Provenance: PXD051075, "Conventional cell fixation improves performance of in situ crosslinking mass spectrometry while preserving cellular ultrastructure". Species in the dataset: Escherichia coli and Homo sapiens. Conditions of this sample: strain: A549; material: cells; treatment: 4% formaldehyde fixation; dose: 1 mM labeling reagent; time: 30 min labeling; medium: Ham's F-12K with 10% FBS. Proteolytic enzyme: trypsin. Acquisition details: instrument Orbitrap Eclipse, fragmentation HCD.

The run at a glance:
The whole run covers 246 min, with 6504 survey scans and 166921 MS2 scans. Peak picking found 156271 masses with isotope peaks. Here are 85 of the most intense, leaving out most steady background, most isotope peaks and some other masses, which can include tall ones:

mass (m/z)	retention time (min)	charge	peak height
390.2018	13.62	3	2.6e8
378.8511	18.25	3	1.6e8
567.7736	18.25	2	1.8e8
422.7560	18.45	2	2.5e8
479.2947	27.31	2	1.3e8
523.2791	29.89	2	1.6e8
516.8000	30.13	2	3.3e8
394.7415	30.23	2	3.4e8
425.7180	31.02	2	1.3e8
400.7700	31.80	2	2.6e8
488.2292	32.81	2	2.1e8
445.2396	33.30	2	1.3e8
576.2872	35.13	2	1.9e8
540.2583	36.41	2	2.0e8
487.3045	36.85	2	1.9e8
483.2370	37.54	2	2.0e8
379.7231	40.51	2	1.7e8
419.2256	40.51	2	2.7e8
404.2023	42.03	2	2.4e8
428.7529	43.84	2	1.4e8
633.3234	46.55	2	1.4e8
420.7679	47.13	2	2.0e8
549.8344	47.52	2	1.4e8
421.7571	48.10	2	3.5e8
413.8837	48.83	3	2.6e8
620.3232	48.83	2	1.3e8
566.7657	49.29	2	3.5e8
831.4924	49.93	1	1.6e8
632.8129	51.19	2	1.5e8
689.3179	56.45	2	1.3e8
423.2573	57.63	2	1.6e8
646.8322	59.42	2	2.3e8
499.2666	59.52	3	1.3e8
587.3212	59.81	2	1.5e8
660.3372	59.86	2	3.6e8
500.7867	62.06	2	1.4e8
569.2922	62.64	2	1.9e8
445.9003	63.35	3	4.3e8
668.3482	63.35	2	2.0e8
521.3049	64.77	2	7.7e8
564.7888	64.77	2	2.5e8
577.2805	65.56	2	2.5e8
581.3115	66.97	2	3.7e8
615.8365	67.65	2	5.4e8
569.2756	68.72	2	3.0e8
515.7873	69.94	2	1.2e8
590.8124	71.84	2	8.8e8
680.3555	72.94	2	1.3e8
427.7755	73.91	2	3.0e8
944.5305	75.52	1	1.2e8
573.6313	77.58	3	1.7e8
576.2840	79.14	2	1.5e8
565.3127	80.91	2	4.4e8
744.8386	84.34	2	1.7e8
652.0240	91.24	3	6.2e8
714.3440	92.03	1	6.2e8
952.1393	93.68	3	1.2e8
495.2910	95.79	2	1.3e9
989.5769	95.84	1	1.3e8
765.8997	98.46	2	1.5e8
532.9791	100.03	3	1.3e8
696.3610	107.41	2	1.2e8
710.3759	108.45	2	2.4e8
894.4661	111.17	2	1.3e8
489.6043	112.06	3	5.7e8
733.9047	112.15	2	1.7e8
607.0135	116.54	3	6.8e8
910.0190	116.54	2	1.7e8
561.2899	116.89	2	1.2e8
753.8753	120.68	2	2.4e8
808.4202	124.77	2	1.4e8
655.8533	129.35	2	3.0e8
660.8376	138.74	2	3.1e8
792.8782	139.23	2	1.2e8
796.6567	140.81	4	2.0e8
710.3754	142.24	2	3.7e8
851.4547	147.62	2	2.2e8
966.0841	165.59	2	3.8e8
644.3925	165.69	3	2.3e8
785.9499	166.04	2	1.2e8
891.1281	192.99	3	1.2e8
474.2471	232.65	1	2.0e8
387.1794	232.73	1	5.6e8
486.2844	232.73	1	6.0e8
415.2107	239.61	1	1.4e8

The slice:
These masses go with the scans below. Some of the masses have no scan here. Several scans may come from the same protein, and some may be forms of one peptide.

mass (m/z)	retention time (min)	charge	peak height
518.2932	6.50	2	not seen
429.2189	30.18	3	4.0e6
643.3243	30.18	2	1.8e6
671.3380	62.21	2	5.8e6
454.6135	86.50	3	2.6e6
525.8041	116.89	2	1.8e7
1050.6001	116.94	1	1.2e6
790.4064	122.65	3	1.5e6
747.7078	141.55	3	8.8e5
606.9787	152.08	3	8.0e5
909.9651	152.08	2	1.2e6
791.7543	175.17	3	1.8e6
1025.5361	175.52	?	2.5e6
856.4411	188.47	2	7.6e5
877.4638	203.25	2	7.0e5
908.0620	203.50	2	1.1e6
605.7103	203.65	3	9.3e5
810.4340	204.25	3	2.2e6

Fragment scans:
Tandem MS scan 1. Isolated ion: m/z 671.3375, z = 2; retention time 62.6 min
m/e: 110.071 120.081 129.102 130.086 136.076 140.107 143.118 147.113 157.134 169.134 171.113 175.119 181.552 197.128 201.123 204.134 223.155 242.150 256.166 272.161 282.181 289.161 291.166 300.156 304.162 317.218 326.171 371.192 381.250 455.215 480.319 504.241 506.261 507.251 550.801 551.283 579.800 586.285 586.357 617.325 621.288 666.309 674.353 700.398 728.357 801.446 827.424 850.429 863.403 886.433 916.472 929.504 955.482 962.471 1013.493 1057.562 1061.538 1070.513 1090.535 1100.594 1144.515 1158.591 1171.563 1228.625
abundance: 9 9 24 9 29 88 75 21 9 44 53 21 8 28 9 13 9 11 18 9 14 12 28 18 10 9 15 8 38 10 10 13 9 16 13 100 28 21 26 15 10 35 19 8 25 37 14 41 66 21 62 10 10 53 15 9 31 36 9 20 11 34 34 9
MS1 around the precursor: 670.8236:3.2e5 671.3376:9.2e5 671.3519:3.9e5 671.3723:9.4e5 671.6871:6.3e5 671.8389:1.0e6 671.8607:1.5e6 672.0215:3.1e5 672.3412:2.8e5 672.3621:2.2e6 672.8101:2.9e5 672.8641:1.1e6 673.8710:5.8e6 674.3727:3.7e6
Interpretation: AVTGYK[+56.0262]DPYSGK, probable, 90%
Marked peaks:
  147.11 y1
  204.13 y2
  291.17 y3
  551.28 y5
  666.31 y6
  850.43 y7
  1013.49 y8
  507.25 y8(2+)
  1070.51 y9
  1171.56 y10
  586.29 y10(2+)
  171.11 b2
  272.16 b3
  129.10 y1-H2O
  130.09 y1-NH3
  143.12 a2
  506.26 internal TGYK[+56.0262]
  136.08 immonium Y

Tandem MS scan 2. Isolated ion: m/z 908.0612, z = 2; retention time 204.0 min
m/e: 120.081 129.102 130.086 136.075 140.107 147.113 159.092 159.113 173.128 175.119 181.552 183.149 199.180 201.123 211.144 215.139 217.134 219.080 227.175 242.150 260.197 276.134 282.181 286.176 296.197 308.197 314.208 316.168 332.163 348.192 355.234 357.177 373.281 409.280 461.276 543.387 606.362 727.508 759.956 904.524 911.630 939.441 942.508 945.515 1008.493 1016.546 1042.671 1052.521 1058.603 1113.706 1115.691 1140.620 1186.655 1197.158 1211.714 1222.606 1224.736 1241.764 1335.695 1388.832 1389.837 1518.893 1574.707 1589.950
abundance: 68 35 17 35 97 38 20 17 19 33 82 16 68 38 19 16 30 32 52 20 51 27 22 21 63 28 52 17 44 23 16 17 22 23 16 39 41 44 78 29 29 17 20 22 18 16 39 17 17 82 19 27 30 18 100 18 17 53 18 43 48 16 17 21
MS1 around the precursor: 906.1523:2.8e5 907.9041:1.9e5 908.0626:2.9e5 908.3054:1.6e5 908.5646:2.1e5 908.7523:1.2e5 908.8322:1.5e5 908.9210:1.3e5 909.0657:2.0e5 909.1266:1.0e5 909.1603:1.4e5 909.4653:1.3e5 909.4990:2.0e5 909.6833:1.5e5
Interpretation: LISLFQAMK[+56.0262]K[+56.0262]GLILK, probable, 90%
Marked peaks:
  147.11 y1
  260.20 y2
  373.28 y3
  543.39 y5
  727.51 y6
  911.63 y7
  1042.67 y8
  1113.71 y9
  1241.76 y10
  1388.83 y11
  227.18 b2
  314.21 b3
  129.10 y1-H2O
  130.09 y1-NH3
  1224.74 y10-NH3
  296.20 b3-H2O
  409.28 b4-H2O
  199.18 a2
  348.19 internal SLF
  355.23 internal K[+56.0262]GL
  461.28 internal ISLF
  120.08 immonium F
  1389.84 y11 iso1

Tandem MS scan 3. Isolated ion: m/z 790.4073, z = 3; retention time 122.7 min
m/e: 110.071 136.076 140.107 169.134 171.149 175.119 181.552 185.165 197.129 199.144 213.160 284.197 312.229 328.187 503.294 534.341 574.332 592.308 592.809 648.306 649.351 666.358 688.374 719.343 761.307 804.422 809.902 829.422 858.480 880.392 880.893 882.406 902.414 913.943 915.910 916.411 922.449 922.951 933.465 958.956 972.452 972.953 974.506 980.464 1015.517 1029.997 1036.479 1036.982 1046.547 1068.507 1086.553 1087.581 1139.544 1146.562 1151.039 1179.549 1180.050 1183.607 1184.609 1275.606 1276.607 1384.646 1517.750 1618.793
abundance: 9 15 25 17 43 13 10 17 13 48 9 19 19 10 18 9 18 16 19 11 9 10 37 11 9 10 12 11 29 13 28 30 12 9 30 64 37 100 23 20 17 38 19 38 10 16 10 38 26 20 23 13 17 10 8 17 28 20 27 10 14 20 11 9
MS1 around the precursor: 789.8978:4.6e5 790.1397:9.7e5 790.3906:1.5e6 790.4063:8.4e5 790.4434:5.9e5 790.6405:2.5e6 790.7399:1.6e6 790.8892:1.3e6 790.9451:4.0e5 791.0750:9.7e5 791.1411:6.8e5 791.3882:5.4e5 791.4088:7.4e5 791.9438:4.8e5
Interpretation: VVIVDPETGK[+56.0262]EMSVYEAYRK, outside chance, 35%
Marked peaks:
  666.36 y5
  829.42 y6
  1015.52 y8
  1146.56 y9
  1275.61 y10
  922.45 y15(2+)
  199.14 b2
  312.23 b3
  913.94 y15-NH3(2+)
  171.15 a2
  136.08 immonium Y
  1276.61 y10 iso1

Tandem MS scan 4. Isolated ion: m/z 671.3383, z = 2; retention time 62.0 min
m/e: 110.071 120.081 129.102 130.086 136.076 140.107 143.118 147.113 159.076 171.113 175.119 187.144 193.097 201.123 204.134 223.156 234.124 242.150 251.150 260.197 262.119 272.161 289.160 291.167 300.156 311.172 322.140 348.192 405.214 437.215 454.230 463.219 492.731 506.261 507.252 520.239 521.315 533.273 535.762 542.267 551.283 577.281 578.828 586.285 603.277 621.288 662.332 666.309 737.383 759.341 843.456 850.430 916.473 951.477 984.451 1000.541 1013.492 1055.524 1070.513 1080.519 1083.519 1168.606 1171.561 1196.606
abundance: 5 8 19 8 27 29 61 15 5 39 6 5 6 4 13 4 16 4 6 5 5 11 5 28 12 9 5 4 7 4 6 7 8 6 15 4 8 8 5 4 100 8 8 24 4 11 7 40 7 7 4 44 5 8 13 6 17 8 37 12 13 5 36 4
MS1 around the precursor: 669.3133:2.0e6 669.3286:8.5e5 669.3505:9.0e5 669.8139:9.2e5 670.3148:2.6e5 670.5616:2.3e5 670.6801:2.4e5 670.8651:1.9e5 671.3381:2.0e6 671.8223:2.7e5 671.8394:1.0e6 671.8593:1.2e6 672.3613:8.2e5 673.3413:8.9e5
Same precursor as scan 1. Shared peaks include that scan's y5, y6, y7, y8, y8(2+), y9, y10 and y10(2+).
Interpretation: AVTGYK[+56.0262]DPYSGK, probable, 90%
Marked peaks:
  147.11 y1
  204.13 y2
  291.17 y3
  454.23 y4
  551.28 y5
  666.31 y6
  850.43 y7
  1013.49 y8
  507.25 y8(2+)
  1070.51 y9
  535.76 y9(2+)
  1171.56 y10
  586.29 y10(2+)
  171.11 b2
  272.16 b3
  129.10 y1-H2O
  130.09 y1-NH3
  533.27 y5-H2O
  577.28 y10-H2O(2+)
  311.17 b4-H2O
  143.12 a2
  662.33 parent-H2O(2+)
  159.08 internal TG
  201.12 internal VT
  300.16 internal K[+56.0262]D
  322.14 internal TGY
  348.19 internal YK[+56.0262]
  405.21 internal GYK[+56.0262]
  463.22 internal YK[+56.0262]D
  506.26 internal TGYK[+56.0262]
  520.24 internal GYK[+56.0262]D
  136.08 immonium Y

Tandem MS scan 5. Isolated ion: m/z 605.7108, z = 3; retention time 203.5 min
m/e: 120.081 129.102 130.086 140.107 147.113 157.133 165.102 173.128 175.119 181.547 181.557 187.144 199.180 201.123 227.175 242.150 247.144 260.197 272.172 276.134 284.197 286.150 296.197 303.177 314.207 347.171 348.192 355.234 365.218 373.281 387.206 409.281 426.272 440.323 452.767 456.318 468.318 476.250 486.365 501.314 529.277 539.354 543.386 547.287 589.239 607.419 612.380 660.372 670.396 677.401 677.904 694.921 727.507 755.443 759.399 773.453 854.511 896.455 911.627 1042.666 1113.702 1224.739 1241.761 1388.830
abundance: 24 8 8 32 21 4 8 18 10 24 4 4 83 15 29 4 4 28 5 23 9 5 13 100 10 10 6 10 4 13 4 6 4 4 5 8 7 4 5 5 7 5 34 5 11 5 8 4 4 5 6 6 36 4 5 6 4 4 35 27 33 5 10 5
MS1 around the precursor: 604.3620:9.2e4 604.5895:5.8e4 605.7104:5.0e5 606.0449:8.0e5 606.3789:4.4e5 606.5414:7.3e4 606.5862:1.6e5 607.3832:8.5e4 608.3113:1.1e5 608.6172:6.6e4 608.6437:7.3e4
Same neutral mass as scan 2, in a different charge state and at about the same time. The peaks in common include that scan's y3, y5, y6, y7, y8, y9, y10 and y11.
Interpretation: LISLFQAMK[+56.0262]K[+56.0262]GLILK, probable, 90%
Marked peaks:
  147.11 y1
  260.20 y2
  373.28 y3
  187.14 y3(2+)
  486.37 y4
  543.39 y5
  727.51 y6
  911.63 y7
  456.32 y7(2+)
  1042.67 y8
  1113.70 y9
  1241.76 y10
  1388.83 y11
  694.92 y11(2+)
  501.31 y12(3+)
  227.18 b2
  314.21 b3
  773.45 b7
  129.10 y1-H2O
  130.09 y1-NH3
  1224.74 y10-NH3
  296.20 b3-H2O
  409.28 b4-H2O
  755.44 b7-H2O
  199.18 a2
  173.13 internal IS-CO
  201.12 internal IS
  242.15 internal K[+56.0262]G
  276.13 internal FQ
  284.20 internal GLI
  347.17 internal FQA
  348.19 internal SLF
  355.23 internal K[+56.0262]GL
  387.21 internal AMK[+56.0262]
  426.27 internal K[+56.0262]K[+56.0262]G
  468.32 internal K[+56.0262]GLI
  476.25 internal SLFQ
  539.35 internal K[+56.0262]K[+56.0262]GL
  120.08 immonium F

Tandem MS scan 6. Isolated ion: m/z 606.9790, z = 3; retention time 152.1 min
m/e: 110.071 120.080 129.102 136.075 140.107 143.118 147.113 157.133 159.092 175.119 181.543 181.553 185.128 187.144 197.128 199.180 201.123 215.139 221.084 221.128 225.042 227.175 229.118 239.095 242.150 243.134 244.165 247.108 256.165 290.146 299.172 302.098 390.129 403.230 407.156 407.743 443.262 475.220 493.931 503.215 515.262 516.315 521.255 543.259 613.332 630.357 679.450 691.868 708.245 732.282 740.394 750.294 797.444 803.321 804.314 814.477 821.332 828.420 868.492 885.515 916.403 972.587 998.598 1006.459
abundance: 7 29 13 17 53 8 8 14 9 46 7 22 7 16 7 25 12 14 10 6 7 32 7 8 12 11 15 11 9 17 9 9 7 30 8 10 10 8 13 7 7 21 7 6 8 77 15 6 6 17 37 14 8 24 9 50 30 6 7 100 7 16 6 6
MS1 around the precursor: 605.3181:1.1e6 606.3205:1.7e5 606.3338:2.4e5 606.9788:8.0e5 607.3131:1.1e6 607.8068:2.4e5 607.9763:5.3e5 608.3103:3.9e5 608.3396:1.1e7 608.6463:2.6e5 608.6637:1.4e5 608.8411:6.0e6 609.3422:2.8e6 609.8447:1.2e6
Interpretation: QYDIDDAIAK[+56.0262]NLIDR, probable, 90%
Marked peaks:
  175.12 y1
  290.15 y2
  403.23 y3
  516.32 y4
  630.36 y5
  814.48 y6
  407.74 y6(2+)
  885.52 y7
  443.26 y7(2+)
  998.60 y8
  407.16 b3
  750.29 b6
  821.33 b7
  613.33 y5-NH3
  797.44 y6-NH3
  868.49 y7-NH3
  390.13 b3-NH3
  503.22 b4-NH3
  732.28 b6-H2O
  803.32 b7-H2O
  916.40 b8-H2O
  157.13 internal AI-CO
  185.13 internal AI
  199.18 internal LI-CO
  201.12 internal DI-CO
  227.18 internal LI
  229.12 internal DI
  256.17 internal AK[+56.0262]
  299.17 internal K[+56.0262]N
  302.10 internal DDA
  136.08 immonium Y

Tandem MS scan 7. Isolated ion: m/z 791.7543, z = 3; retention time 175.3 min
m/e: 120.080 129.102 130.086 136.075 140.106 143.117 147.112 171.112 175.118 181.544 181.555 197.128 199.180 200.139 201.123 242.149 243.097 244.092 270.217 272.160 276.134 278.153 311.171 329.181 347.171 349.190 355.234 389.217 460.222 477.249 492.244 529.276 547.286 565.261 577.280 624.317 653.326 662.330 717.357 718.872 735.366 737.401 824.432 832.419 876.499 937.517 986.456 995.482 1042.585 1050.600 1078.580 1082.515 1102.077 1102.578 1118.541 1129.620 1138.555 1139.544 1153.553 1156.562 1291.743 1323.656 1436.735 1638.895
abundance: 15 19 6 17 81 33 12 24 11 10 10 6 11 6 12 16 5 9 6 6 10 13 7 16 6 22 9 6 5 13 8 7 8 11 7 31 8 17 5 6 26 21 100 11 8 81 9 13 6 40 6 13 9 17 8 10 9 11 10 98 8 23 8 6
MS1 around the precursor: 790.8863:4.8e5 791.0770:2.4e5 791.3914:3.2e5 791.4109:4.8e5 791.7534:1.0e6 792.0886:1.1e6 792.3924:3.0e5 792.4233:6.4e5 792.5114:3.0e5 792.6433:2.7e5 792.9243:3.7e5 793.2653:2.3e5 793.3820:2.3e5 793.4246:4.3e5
Against scan 4, the neutral mass is about 1031.58 Da heavier. Recurring here: scan 4's b2, b3 and y1. Shifted by that mass, divided by the ion's charge: that scan's y10(2+) to 1102.08 (y19(2+) here).
Interpretation: AVTGYKDPYSGK[+56.0262]LISLFQAMK, probable, 90%
Marked peaks:
  147.11 y1
  278.15 y2
  349.19 y3
  477.25 y4
  624.32 y5
  737.40 y6
  824.43 y7
  937.52 y8
  1050.60 y9
  1291.74 y11
  1638.90 y14
  1102.08 y19(2+)
  171.11 b2
  272.16 b3
  329.18 b4
  492.24 b5
  735.37 b7
  832.42 b8
  995.48 b9
  1082.52 b10
  1139.54 b11
  1323.66 b12
  662.33 b12(2+)
  1436.74 b13
  718.87 b13(2+)
  129.10 y1-H2O
  130.09 y1-NH3
  460.22 y4-NH3
  311.17 b4-H2O
  717.36 b7-H2O
  653.33 b12-H2O(2+)
  143.12 a2
  201.12 internal VT
  242.15 internal GK[+56.0262]
  276.13 internal FQ
  347.17 internal FQA
  355.23 internal GK[+56.0262]L
  389.22 internal LFQ
  120.08 immonium F
  136.08 immonium Y
  1102.58 y19(2+) iso1

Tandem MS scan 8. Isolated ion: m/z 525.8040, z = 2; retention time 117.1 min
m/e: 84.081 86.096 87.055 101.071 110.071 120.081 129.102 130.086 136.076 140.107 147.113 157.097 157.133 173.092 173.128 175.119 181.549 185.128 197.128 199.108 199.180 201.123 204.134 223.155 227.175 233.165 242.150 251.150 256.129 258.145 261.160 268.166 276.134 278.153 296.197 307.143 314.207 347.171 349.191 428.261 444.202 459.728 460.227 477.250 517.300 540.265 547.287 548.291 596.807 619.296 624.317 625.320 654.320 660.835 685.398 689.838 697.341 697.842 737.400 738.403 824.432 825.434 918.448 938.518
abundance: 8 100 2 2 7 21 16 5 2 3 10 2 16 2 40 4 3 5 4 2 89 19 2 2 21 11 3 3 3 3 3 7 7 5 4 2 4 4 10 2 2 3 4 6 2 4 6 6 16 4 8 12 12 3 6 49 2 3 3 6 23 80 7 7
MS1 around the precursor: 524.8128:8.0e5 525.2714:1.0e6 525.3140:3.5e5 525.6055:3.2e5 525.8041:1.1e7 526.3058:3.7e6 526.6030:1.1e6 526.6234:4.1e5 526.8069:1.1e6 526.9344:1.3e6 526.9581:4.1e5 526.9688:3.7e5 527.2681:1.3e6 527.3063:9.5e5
Relative to scan 2, this peptide measures about 764.51 Da lighter. Recurring here: that scan's b2, b3 and y1. Shifted by that mass: that scan's y8 to 278.15 (y2 here), y9 to 349.19 (y3 here), y10 to 477.25 (y4 here), y11 to 624.32 (y5 here).
Interpretation: LISLFQAMK, secure, 99%
Marked peaks:
  147.11 y1
  278.15 y2
  349.19 y3
  477.25 y4
  624.32 y5
  737.40 y6
  824.43 y7
  227.18 b2
  314.21 b3
  129.10 y1-H2O
  130.09 y1-NH3
  460.23 y4-NH3
  296.20 b3-H2O
  685.40 b6-NH3
  199.18 a2
  173.13 internal IS-CO
  201.12 internal IS
  233.17 internal LF-CO
  261.16 internal LF
  276.13 internal FQ
  347.17 internal FQA
  84.08 immonium K-NH3
  86.10 immonium L/I
  101.07 immonium Q
  120.08 immonium F

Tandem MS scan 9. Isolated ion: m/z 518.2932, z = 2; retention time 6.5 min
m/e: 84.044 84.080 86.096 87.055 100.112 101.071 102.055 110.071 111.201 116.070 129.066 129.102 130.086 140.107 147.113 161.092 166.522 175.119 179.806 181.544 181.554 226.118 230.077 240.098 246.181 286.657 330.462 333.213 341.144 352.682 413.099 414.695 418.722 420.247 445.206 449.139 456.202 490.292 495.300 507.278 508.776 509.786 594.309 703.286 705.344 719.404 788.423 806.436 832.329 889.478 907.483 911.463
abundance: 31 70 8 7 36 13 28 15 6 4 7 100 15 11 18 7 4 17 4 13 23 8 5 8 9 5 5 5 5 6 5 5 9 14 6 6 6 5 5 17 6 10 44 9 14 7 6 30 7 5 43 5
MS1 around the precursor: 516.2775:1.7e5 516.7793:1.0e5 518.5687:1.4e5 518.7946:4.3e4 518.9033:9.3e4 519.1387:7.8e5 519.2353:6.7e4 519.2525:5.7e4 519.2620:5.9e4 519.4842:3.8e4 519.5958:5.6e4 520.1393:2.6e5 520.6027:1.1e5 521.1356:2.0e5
Interpretation: KTSSK[+56.0262]SSVR, probable, 85%
Marked peaks:
  175.12 y1
  719.40 y6
  806.44 y7
  907.48 y8
  788.42 y7-H2O
  889.48 y8-H2O
  509.79 parent-NH3(2+)
  84.08 immonium K-NH3

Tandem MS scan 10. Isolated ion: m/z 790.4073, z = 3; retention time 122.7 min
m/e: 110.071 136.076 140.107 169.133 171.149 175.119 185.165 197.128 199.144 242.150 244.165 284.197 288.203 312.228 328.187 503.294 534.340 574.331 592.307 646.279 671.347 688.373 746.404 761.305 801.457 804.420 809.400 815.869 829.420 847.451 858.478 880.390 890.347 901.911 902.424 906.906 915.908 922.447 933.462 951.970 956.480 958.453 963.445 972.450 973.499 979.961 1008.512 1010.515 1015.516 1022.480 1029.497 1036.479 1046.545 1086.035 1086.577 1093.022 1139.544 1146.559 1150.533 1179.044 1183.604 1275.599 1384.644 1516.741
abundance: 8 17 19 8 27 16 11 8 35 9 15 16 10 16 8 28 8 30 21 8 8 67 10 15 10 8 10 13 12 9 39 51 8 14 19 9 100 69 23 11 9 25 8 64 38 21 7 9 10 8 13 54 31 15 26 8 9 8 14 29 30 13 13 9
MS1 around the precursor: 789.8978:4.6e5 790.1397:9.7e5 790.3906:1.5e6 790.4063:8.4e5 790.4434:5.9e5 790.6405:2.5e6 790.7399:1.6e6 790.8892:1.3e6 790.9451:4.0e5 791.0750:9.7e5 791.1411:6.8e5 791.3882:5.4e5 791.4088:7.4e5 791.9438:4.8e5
Interpretation: VVIVDPETGK[+56.0262]EMSVYEAYRK, favoured, 80%
Marked peaks:
  829.42 y6
  1015.52 y8
  1146.56 y9
  1275.60 y10
  1516.74 y12
  809.40 y13(2+)
  922.45 y15(2+)
  979.96 y16(2+)
  1029.50 y17(2+)
  1086.04 y18(2+)
  199.14 b2
  312.23 b3
  171.15 a2
  328.19 internal IVD
  136.08 immonium Y

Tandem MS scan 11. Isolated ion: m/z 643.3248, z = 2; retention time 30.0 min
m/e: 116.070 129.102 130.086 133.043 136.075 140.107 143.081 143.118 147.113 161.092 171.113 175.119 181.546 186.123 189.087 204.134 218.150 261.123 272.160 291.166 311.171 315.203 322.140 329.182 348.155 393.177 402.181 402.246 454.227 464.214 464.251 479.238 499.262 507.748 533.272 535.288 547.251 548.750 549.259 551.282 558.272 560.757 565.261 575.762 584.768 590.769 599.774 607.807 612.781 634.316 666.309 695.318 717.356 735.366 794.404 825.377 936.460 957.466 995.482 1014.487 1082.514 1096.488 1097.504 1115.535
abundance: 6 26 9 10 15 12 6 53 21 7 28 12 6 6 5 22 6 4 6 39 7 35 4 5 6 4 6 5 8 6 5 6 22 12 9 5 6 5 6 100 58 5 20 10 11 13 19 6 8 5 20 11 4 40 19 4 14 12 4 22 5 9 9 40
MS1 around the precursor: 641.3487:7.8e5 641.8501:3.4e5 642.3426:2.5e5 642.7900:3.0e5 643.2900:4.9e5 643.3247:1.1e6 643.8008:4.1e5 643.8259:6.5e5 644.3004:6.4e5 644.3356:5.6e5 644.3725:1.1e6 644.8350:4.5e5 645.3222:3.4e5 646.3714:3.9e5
Compared with scan 1, the neutral mass is about 56.03 Da lighter. Recurring here: scan 1's b2, b3, y1, y2, y3, y5 and y6. Moved by the same mass, divided by the ion's charge: that scan's y7 to 794.40, y8 to 957.47, y8(2+) to 479.24, y9 to 1014.49, y10 to 1115.54.
Interpretation: AVTGYKDPYSGK, secure, 99%
Marked peaks:
  147.11 y1
  204.13 y2
  291.17 y3
  454.23 y4
  551.28 y5
  666.31 y6
  794.40 y7
  957.47 y8
  479.24 y8(2+)
  1014.49 y9
  507.75 y9(2+)
  1115.54 y10
  558.27 y10(2+)
  607.81 y11(2+)
  171.11 b2
  272.16 b3
  329.18 b4
  735.37 b7
  995.48 b9
  1082.51 b10
  129.10 y1-H2O
  130.09 y1-NH3
  186.12 y2-H2O
  533.27 y5-H2O
  311.17 b4-H2O
  717.36 b7-H2O
  143.12 a2
  634.32 parent-H2O(2+)
  261.12 internal PY
  322.14 internal TGY
  348.16 internal PYS
  464.21 internal GYKD
  136.08 immonium Y

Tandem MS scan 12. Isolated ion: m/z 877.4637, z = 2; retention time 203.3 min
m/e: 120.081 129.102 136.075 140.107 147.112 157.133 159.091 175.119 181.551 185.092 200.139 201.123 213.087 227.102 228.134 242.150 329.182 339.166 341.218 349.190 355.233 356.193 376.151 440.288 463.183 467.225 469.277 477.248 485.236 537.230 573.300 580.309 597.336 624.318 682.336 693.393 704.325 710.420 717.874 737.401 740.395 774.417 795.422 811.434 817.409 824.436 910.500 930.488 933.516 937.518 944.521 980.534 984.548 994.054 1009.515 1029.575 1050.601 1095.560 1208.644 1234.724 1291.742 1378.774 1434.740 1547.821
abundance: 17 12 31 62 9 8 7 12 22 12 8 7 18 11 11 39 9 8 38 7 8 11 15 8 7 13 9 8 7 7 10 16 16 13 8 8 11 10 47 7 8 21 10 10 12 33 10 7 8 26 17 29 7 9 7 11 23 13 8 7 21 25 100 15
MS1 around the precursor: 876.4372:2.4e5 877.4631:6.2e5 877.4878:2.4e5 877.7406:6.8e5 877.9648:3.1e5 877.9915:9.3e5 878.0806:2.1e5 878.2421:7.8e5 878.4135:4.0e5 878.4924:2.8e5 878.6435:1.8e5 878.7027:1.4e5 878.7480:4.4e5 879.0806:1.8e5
Against scan 7, this peptide measures about 619.33 Da lighter. Recurring here: scan 7's y3, y4, y5, y6, y7, y8, y9 and y11. Moved by the same mass: that scan's b8 to 213.09 (b2 here), b9 to 376.15 (b3 here), b10 to 463.18 (b4 here), b12 to 704.33 (b6 here), b13 to 817.41 (b7 here).
Interpretation: DPYSGK[+56.0262]LISLFQAMK, probable, 90%
Marked peaks:
  147.11 y1
  349.19 y3
  477.25 y4
  624.32 y5
  737.40 y6
  824.44 y7
  937.52 y8
  1050.60 y9
  1234.72 y10
  1291.74 y11
  1378.77 y12
  213.09 b2
  376.15 b3
  463.18 b4
  704.33 b6
  817.41 b7
  930.49 b8
  129.10 y1-H2O
  811.43 y14-NH3(2+)
  185.09 a2
  329.18 internal SGK[+56.0262]
  355.23 internal GK[+56.0262]L
  120.08 immonium F
  136.08 immonium Y

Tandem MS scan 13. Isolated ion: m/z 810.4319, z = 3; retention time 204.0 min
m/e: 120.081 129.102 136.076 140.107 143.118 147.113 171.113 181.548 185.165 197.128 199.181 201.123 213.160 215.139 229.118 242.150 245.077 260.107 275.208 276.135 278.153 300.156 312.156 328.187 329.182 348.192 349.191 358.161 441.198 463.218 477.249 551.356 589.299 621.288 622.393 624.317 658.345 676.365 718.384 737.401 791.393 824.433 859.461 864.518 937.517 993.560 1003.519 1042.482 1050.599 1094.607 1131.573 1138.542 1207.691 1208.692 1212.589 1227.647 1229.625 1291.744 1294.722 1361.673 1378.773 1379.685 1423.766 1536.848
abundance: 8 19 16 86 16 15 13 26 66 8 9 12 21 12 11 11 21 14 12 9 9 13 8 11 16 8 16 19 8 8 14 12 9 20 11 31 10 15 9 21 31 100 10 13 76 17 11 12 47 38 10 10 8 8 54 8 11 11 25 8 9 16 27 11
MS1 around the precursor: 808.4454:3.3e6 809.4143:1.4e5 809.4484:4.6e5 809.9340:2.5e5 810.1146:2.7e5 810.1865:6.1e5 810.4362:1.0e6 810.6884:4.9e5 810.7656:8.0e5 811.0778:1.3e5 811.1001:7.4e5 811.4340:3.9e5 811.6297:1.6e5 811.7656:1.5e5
Relative to scan 7, the neutral mass is about 56.03 Da heavier. Recurring here: scan 7's y3, y4, y5, y6, y7, y8, y9 and y11. Shifted by that mass: scan 7's b7 to 791.39, b10 to 1138.54, b12 to 1379.69.
Interpretation: AVTGYK[+56.0262]DPYSGK[+56.0262]LISLFQAMK, probable, 90%
Marked peaks:
  147.11 y1
  278.15 y2
  349.19 y3
  477.25 y4
  624.32 y5
  737.40 y6
  824.43 y7
  937.52 y8
  1050.60 y9
  1291.74 y11
  1378.77 y12
  171.11 b2
  329.18 b4
  676.37 b6
  791.39 b7
  1138.54 b10
  1379.69 b12
  129.10 y1-H2O
  1361.67 b12-H2O
  143.12 a2
  201.12 internal VT
  242.15 internal GK[+56.0262]
  276.14 internal FQ
  300.16 internal K[+56.0262]D
  348.19 internal YK[+56.0262]
  463.22 internal YK[+56.0262]D
  589.30 internal PYSGK[+56.0262]
  120.08 immonium F
  136.08 immonium Y

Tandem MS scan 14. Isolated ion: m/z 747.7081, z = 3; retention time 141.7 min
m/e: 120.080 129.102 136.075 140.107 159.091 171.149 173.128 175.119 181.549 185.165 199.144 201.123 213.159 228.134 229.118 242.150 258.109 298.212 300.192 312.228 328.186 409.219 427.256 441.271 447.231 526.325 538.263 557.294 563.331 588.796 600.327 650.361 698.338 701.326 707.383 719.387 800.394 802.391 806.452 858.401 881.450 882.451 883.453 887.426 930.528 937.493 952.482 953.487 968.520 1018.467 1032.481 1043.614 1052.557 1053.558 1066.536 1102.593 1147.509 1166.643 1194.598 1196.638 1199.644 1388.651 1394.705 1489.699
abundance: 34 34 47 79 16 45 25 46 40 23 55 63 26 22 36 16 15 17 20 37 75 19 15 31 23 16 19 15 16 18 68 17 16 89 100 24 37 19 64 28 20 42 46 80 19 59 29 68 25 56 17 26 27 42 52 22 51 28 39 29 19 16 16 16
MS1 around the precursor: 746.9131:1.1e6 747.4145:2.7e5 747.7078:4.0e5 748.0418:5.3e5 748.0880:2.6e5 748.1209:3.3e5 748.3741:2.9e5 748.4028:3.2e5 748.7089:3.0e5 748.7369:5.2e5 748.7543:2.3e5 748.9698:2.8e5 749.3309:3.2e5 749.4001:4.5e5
Interpretation: VVIVDPETGK[+56.0262]EMSVYEAYR, probable, 90%
Marked peaks:
  175.12 y1
  409.22 y3
  538.26 y4
  701.33 y5
  800.39 y6
  887.43 y7
  1018.47 y8
  1147.51 y9
  1388.65 y11
  1489.70 y12
  858.40 y14(2+)
  199.14 b2
  312.23 b3
  526.33 b5
  171.15 a2
  328.19 internal IVD
  427.26 internal VIVD
  698.34 internal PETGK[+56.0262]E
  136.08 immonium Y

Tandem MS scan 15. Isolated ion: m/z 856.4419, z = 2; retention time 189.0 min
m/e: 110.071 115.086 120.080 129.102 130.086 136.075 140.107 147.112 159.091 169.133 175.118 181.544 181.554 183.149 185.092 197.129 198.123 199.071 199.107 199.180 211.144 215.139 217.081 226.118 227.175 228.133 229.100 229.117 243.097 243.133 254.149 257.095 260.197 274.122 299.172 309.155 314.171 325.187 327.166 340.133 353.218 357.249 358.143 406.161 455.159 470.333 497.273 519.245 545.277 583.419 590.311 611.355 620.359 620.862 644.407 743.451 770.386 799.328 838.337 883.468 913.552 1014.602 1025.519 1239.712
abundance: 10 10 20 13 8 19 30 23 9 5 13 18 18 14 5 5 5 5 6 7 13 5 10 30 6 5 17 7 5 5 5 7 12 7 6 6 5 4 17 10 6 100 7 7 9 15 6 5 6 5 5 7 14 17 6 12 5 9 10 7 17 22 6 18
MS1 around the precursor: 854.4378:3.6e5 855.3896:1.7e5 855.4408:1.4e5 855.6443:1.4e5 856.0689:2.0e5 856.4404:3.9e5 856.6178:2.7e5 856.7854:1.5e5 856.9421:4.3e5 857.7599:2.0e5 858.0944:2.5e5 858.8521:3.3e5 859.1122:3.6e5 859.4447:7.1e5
Interpretation: unknown

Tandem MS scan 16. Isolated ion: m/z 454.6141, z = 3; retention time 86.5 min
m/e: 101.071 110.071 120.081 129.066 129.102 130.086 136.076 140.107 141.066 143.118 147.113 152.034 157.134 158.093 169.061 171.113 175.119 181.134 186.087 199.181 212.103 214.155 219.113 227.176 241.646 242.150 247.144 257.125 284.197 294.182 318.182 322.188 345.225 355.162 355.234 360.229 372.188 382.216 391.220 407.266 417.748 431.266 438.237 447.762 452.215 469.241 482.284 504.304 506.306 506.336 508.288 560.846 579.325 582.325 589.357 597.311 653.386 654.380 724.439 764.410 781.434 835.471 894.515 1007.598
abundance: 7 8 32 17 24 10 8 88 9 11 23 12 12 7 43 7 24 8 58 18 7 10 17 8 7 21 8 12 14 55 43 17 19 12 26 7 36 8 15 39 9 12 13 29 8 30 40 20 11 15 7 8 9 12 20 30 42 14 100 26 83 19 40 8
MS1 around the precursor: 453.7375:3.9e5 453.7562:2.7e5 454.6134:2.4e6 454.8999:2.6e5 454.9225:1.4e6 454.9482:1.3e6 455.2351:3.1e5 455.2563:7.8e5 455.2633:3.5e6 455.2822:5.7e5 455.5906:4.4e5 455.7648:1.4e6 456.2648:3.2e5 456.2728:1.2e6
Interpretation: K[+56.0262]GLILK[+56.0262]DHGIR, probable, 85%
Marked peaks:
  175.12 y1
  345.23 y3
  482.28 y4
  241.65 y4(2+)
  597.31 y5
  781.43 y6
  391.22 y6(2+)
  894.52 y7
  447.76 y7(2+)
  1007.60 y8
  504.30 y8(2+)
  560.85 y9(2+)
  589.36 y10(2+)
  242.15 b2
  355.23 b3
  158.09 y1-NH3
  764.41 y6-NH3
  382.22 y6-H2O(2+)
  157.13 a1
  214.16 a2
  284.20 internal GLI
  110.07 immonium H

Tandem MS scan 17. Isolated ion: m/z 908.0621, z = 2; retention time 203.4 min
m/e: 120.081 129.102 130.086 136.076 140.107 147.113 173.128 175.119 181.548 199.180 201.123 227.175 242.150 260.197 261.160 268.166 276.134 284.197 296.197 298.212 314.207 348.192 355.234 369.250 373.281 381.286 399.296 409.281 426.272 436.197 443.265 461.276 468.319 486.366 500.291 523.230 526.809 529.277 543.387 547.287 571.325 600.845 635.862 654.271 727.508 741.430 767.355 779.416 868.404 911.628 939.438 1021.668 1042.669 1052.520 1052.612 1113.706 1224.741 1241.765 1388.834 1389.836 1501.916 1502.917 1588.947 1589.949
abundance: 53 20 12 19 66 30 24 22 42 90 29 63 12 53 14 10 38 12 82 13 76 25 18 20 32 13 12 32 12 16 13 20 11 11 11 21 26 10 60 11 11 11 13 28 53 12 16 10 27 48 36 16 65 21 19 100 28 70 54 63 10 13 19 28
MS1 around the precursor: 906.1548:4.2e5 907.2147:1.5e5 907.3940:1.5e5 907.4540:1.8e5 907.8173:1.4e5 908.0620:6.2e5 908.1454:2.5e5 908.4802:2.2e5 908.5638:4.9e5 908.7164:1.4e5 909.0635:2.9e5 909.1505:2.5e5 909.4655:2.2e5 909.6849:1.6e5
The same neutral mass as scan 5, in a different charge state and at about the same time. The peaks in common include that scan's y4, y5, y6, y7, y8, y9, y10 and y11.
Interpretation: LISLFQAMK[+56.0262]K[+56.0262]GLILK, probable, 90%
Marked peaks:
  147.11 y1
  260.20 y2
  373.28 y3
  486.37 y4
  543.39 y5
  727.51 y6
  911.63 y7
  1042.67 y8
  1113.71 y9
  1241.77 y10
  1388.83 y11
  1501.92 y12
  1588.95 y13
  227.18 b2
  314.21 b3
  129.10 y1-H2O
  130.09 y1-NH3
  1224.74 y10-NH3
  296.20 b3-H2O
  409.28 b4-H2O
  199.18 a2
  173.13 internal IS-CO
  201.12 internal IS
  242.15 internal K[+56.0262]G
  261.16 internal LF
  276.13 internal FQ
  284.20 internal GLI
  348.19 internal SLF
  355.23 internal K[+56.0262]GL
  369.25 internal K[+56.0262]K[+56.0262]
  426.27 internal K[+56.0262]K[+56.0262]G
  461.28 internal ISLF
  468.32 internal K[+56.0262]GLI
  500.29 internal MK[+56.0262]K[+56.0262]
  571.33 internal AMK[+56.0262]K[+56.0262]
  120.08 immonium F
  1389.84 y11 iso1
  1502.92 y12 iso1
  1589.95 y13 iso1

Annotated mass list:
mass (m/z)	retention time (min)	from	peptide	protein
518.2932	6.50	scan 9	KTSSK[+56.0262]SSVR	PLEC
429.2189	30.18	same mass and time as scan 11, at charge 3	AVTGYKDPYSGK	PLEC
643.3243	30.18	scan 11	AVTGYKDPYSGK	PLEC
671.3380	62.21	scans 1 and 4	AVTGYK[+56.0262]DPYSGK	PLEC
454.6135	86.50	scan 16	K[+56.0262]GLILK[+56.0262]DHGIR	PLEC
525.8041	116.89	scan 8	LISLFQAMK	PLEC
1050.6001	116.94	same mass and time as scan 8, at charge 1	LISLFQAMK	PLEC
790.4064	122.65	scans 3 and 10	VVIVDPETGK[+56.0262]EMSVYEAYRK (uncertain)	PLEC, if the peptide is right
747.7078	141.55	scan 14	VVIVDPETGK[+56.0262]EMSVYEAYR	PLEC
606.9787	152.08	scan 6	QYDIDDAIAK[+56.0262]NLIDR	PLEC
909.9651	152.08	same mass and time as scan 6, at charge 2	QYDIDDAIAK[+56.0262]NLIDR	PLEC
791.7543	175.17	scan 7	AVTGYKDPYSGK[+56.0262]LISLFQAMK	PLEC
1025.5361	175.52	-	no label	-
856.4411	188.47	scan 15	no label	-
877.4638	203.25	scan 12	DPYSGK[+56.0262]LISLFQAMK	PLEC
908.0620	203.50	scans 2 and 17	LISLFQAMK[+56.0262]K[+56.0262]GLILK	PLEC
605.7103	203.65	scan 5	LISLFQAMK[+56.0262]K[+56.0262]GLILK	PLEC
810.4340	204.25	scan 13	AVTGYK[+56.0262]DPYSGK[+56.0262]LISLFQAMK	PLEC

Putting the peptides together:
- Scans 1, 2, 4, 5, 6, 7, 8, 9, 11, 12, 13, 14, 16 and 17: 9 peptides of Plectin (PLEC, Q15149). These scans cover residues 4147-4178, 4266-4274, 4278-4296 and 4339-4353 of its 4684 residues. Scans 3 and 10 may belong here too.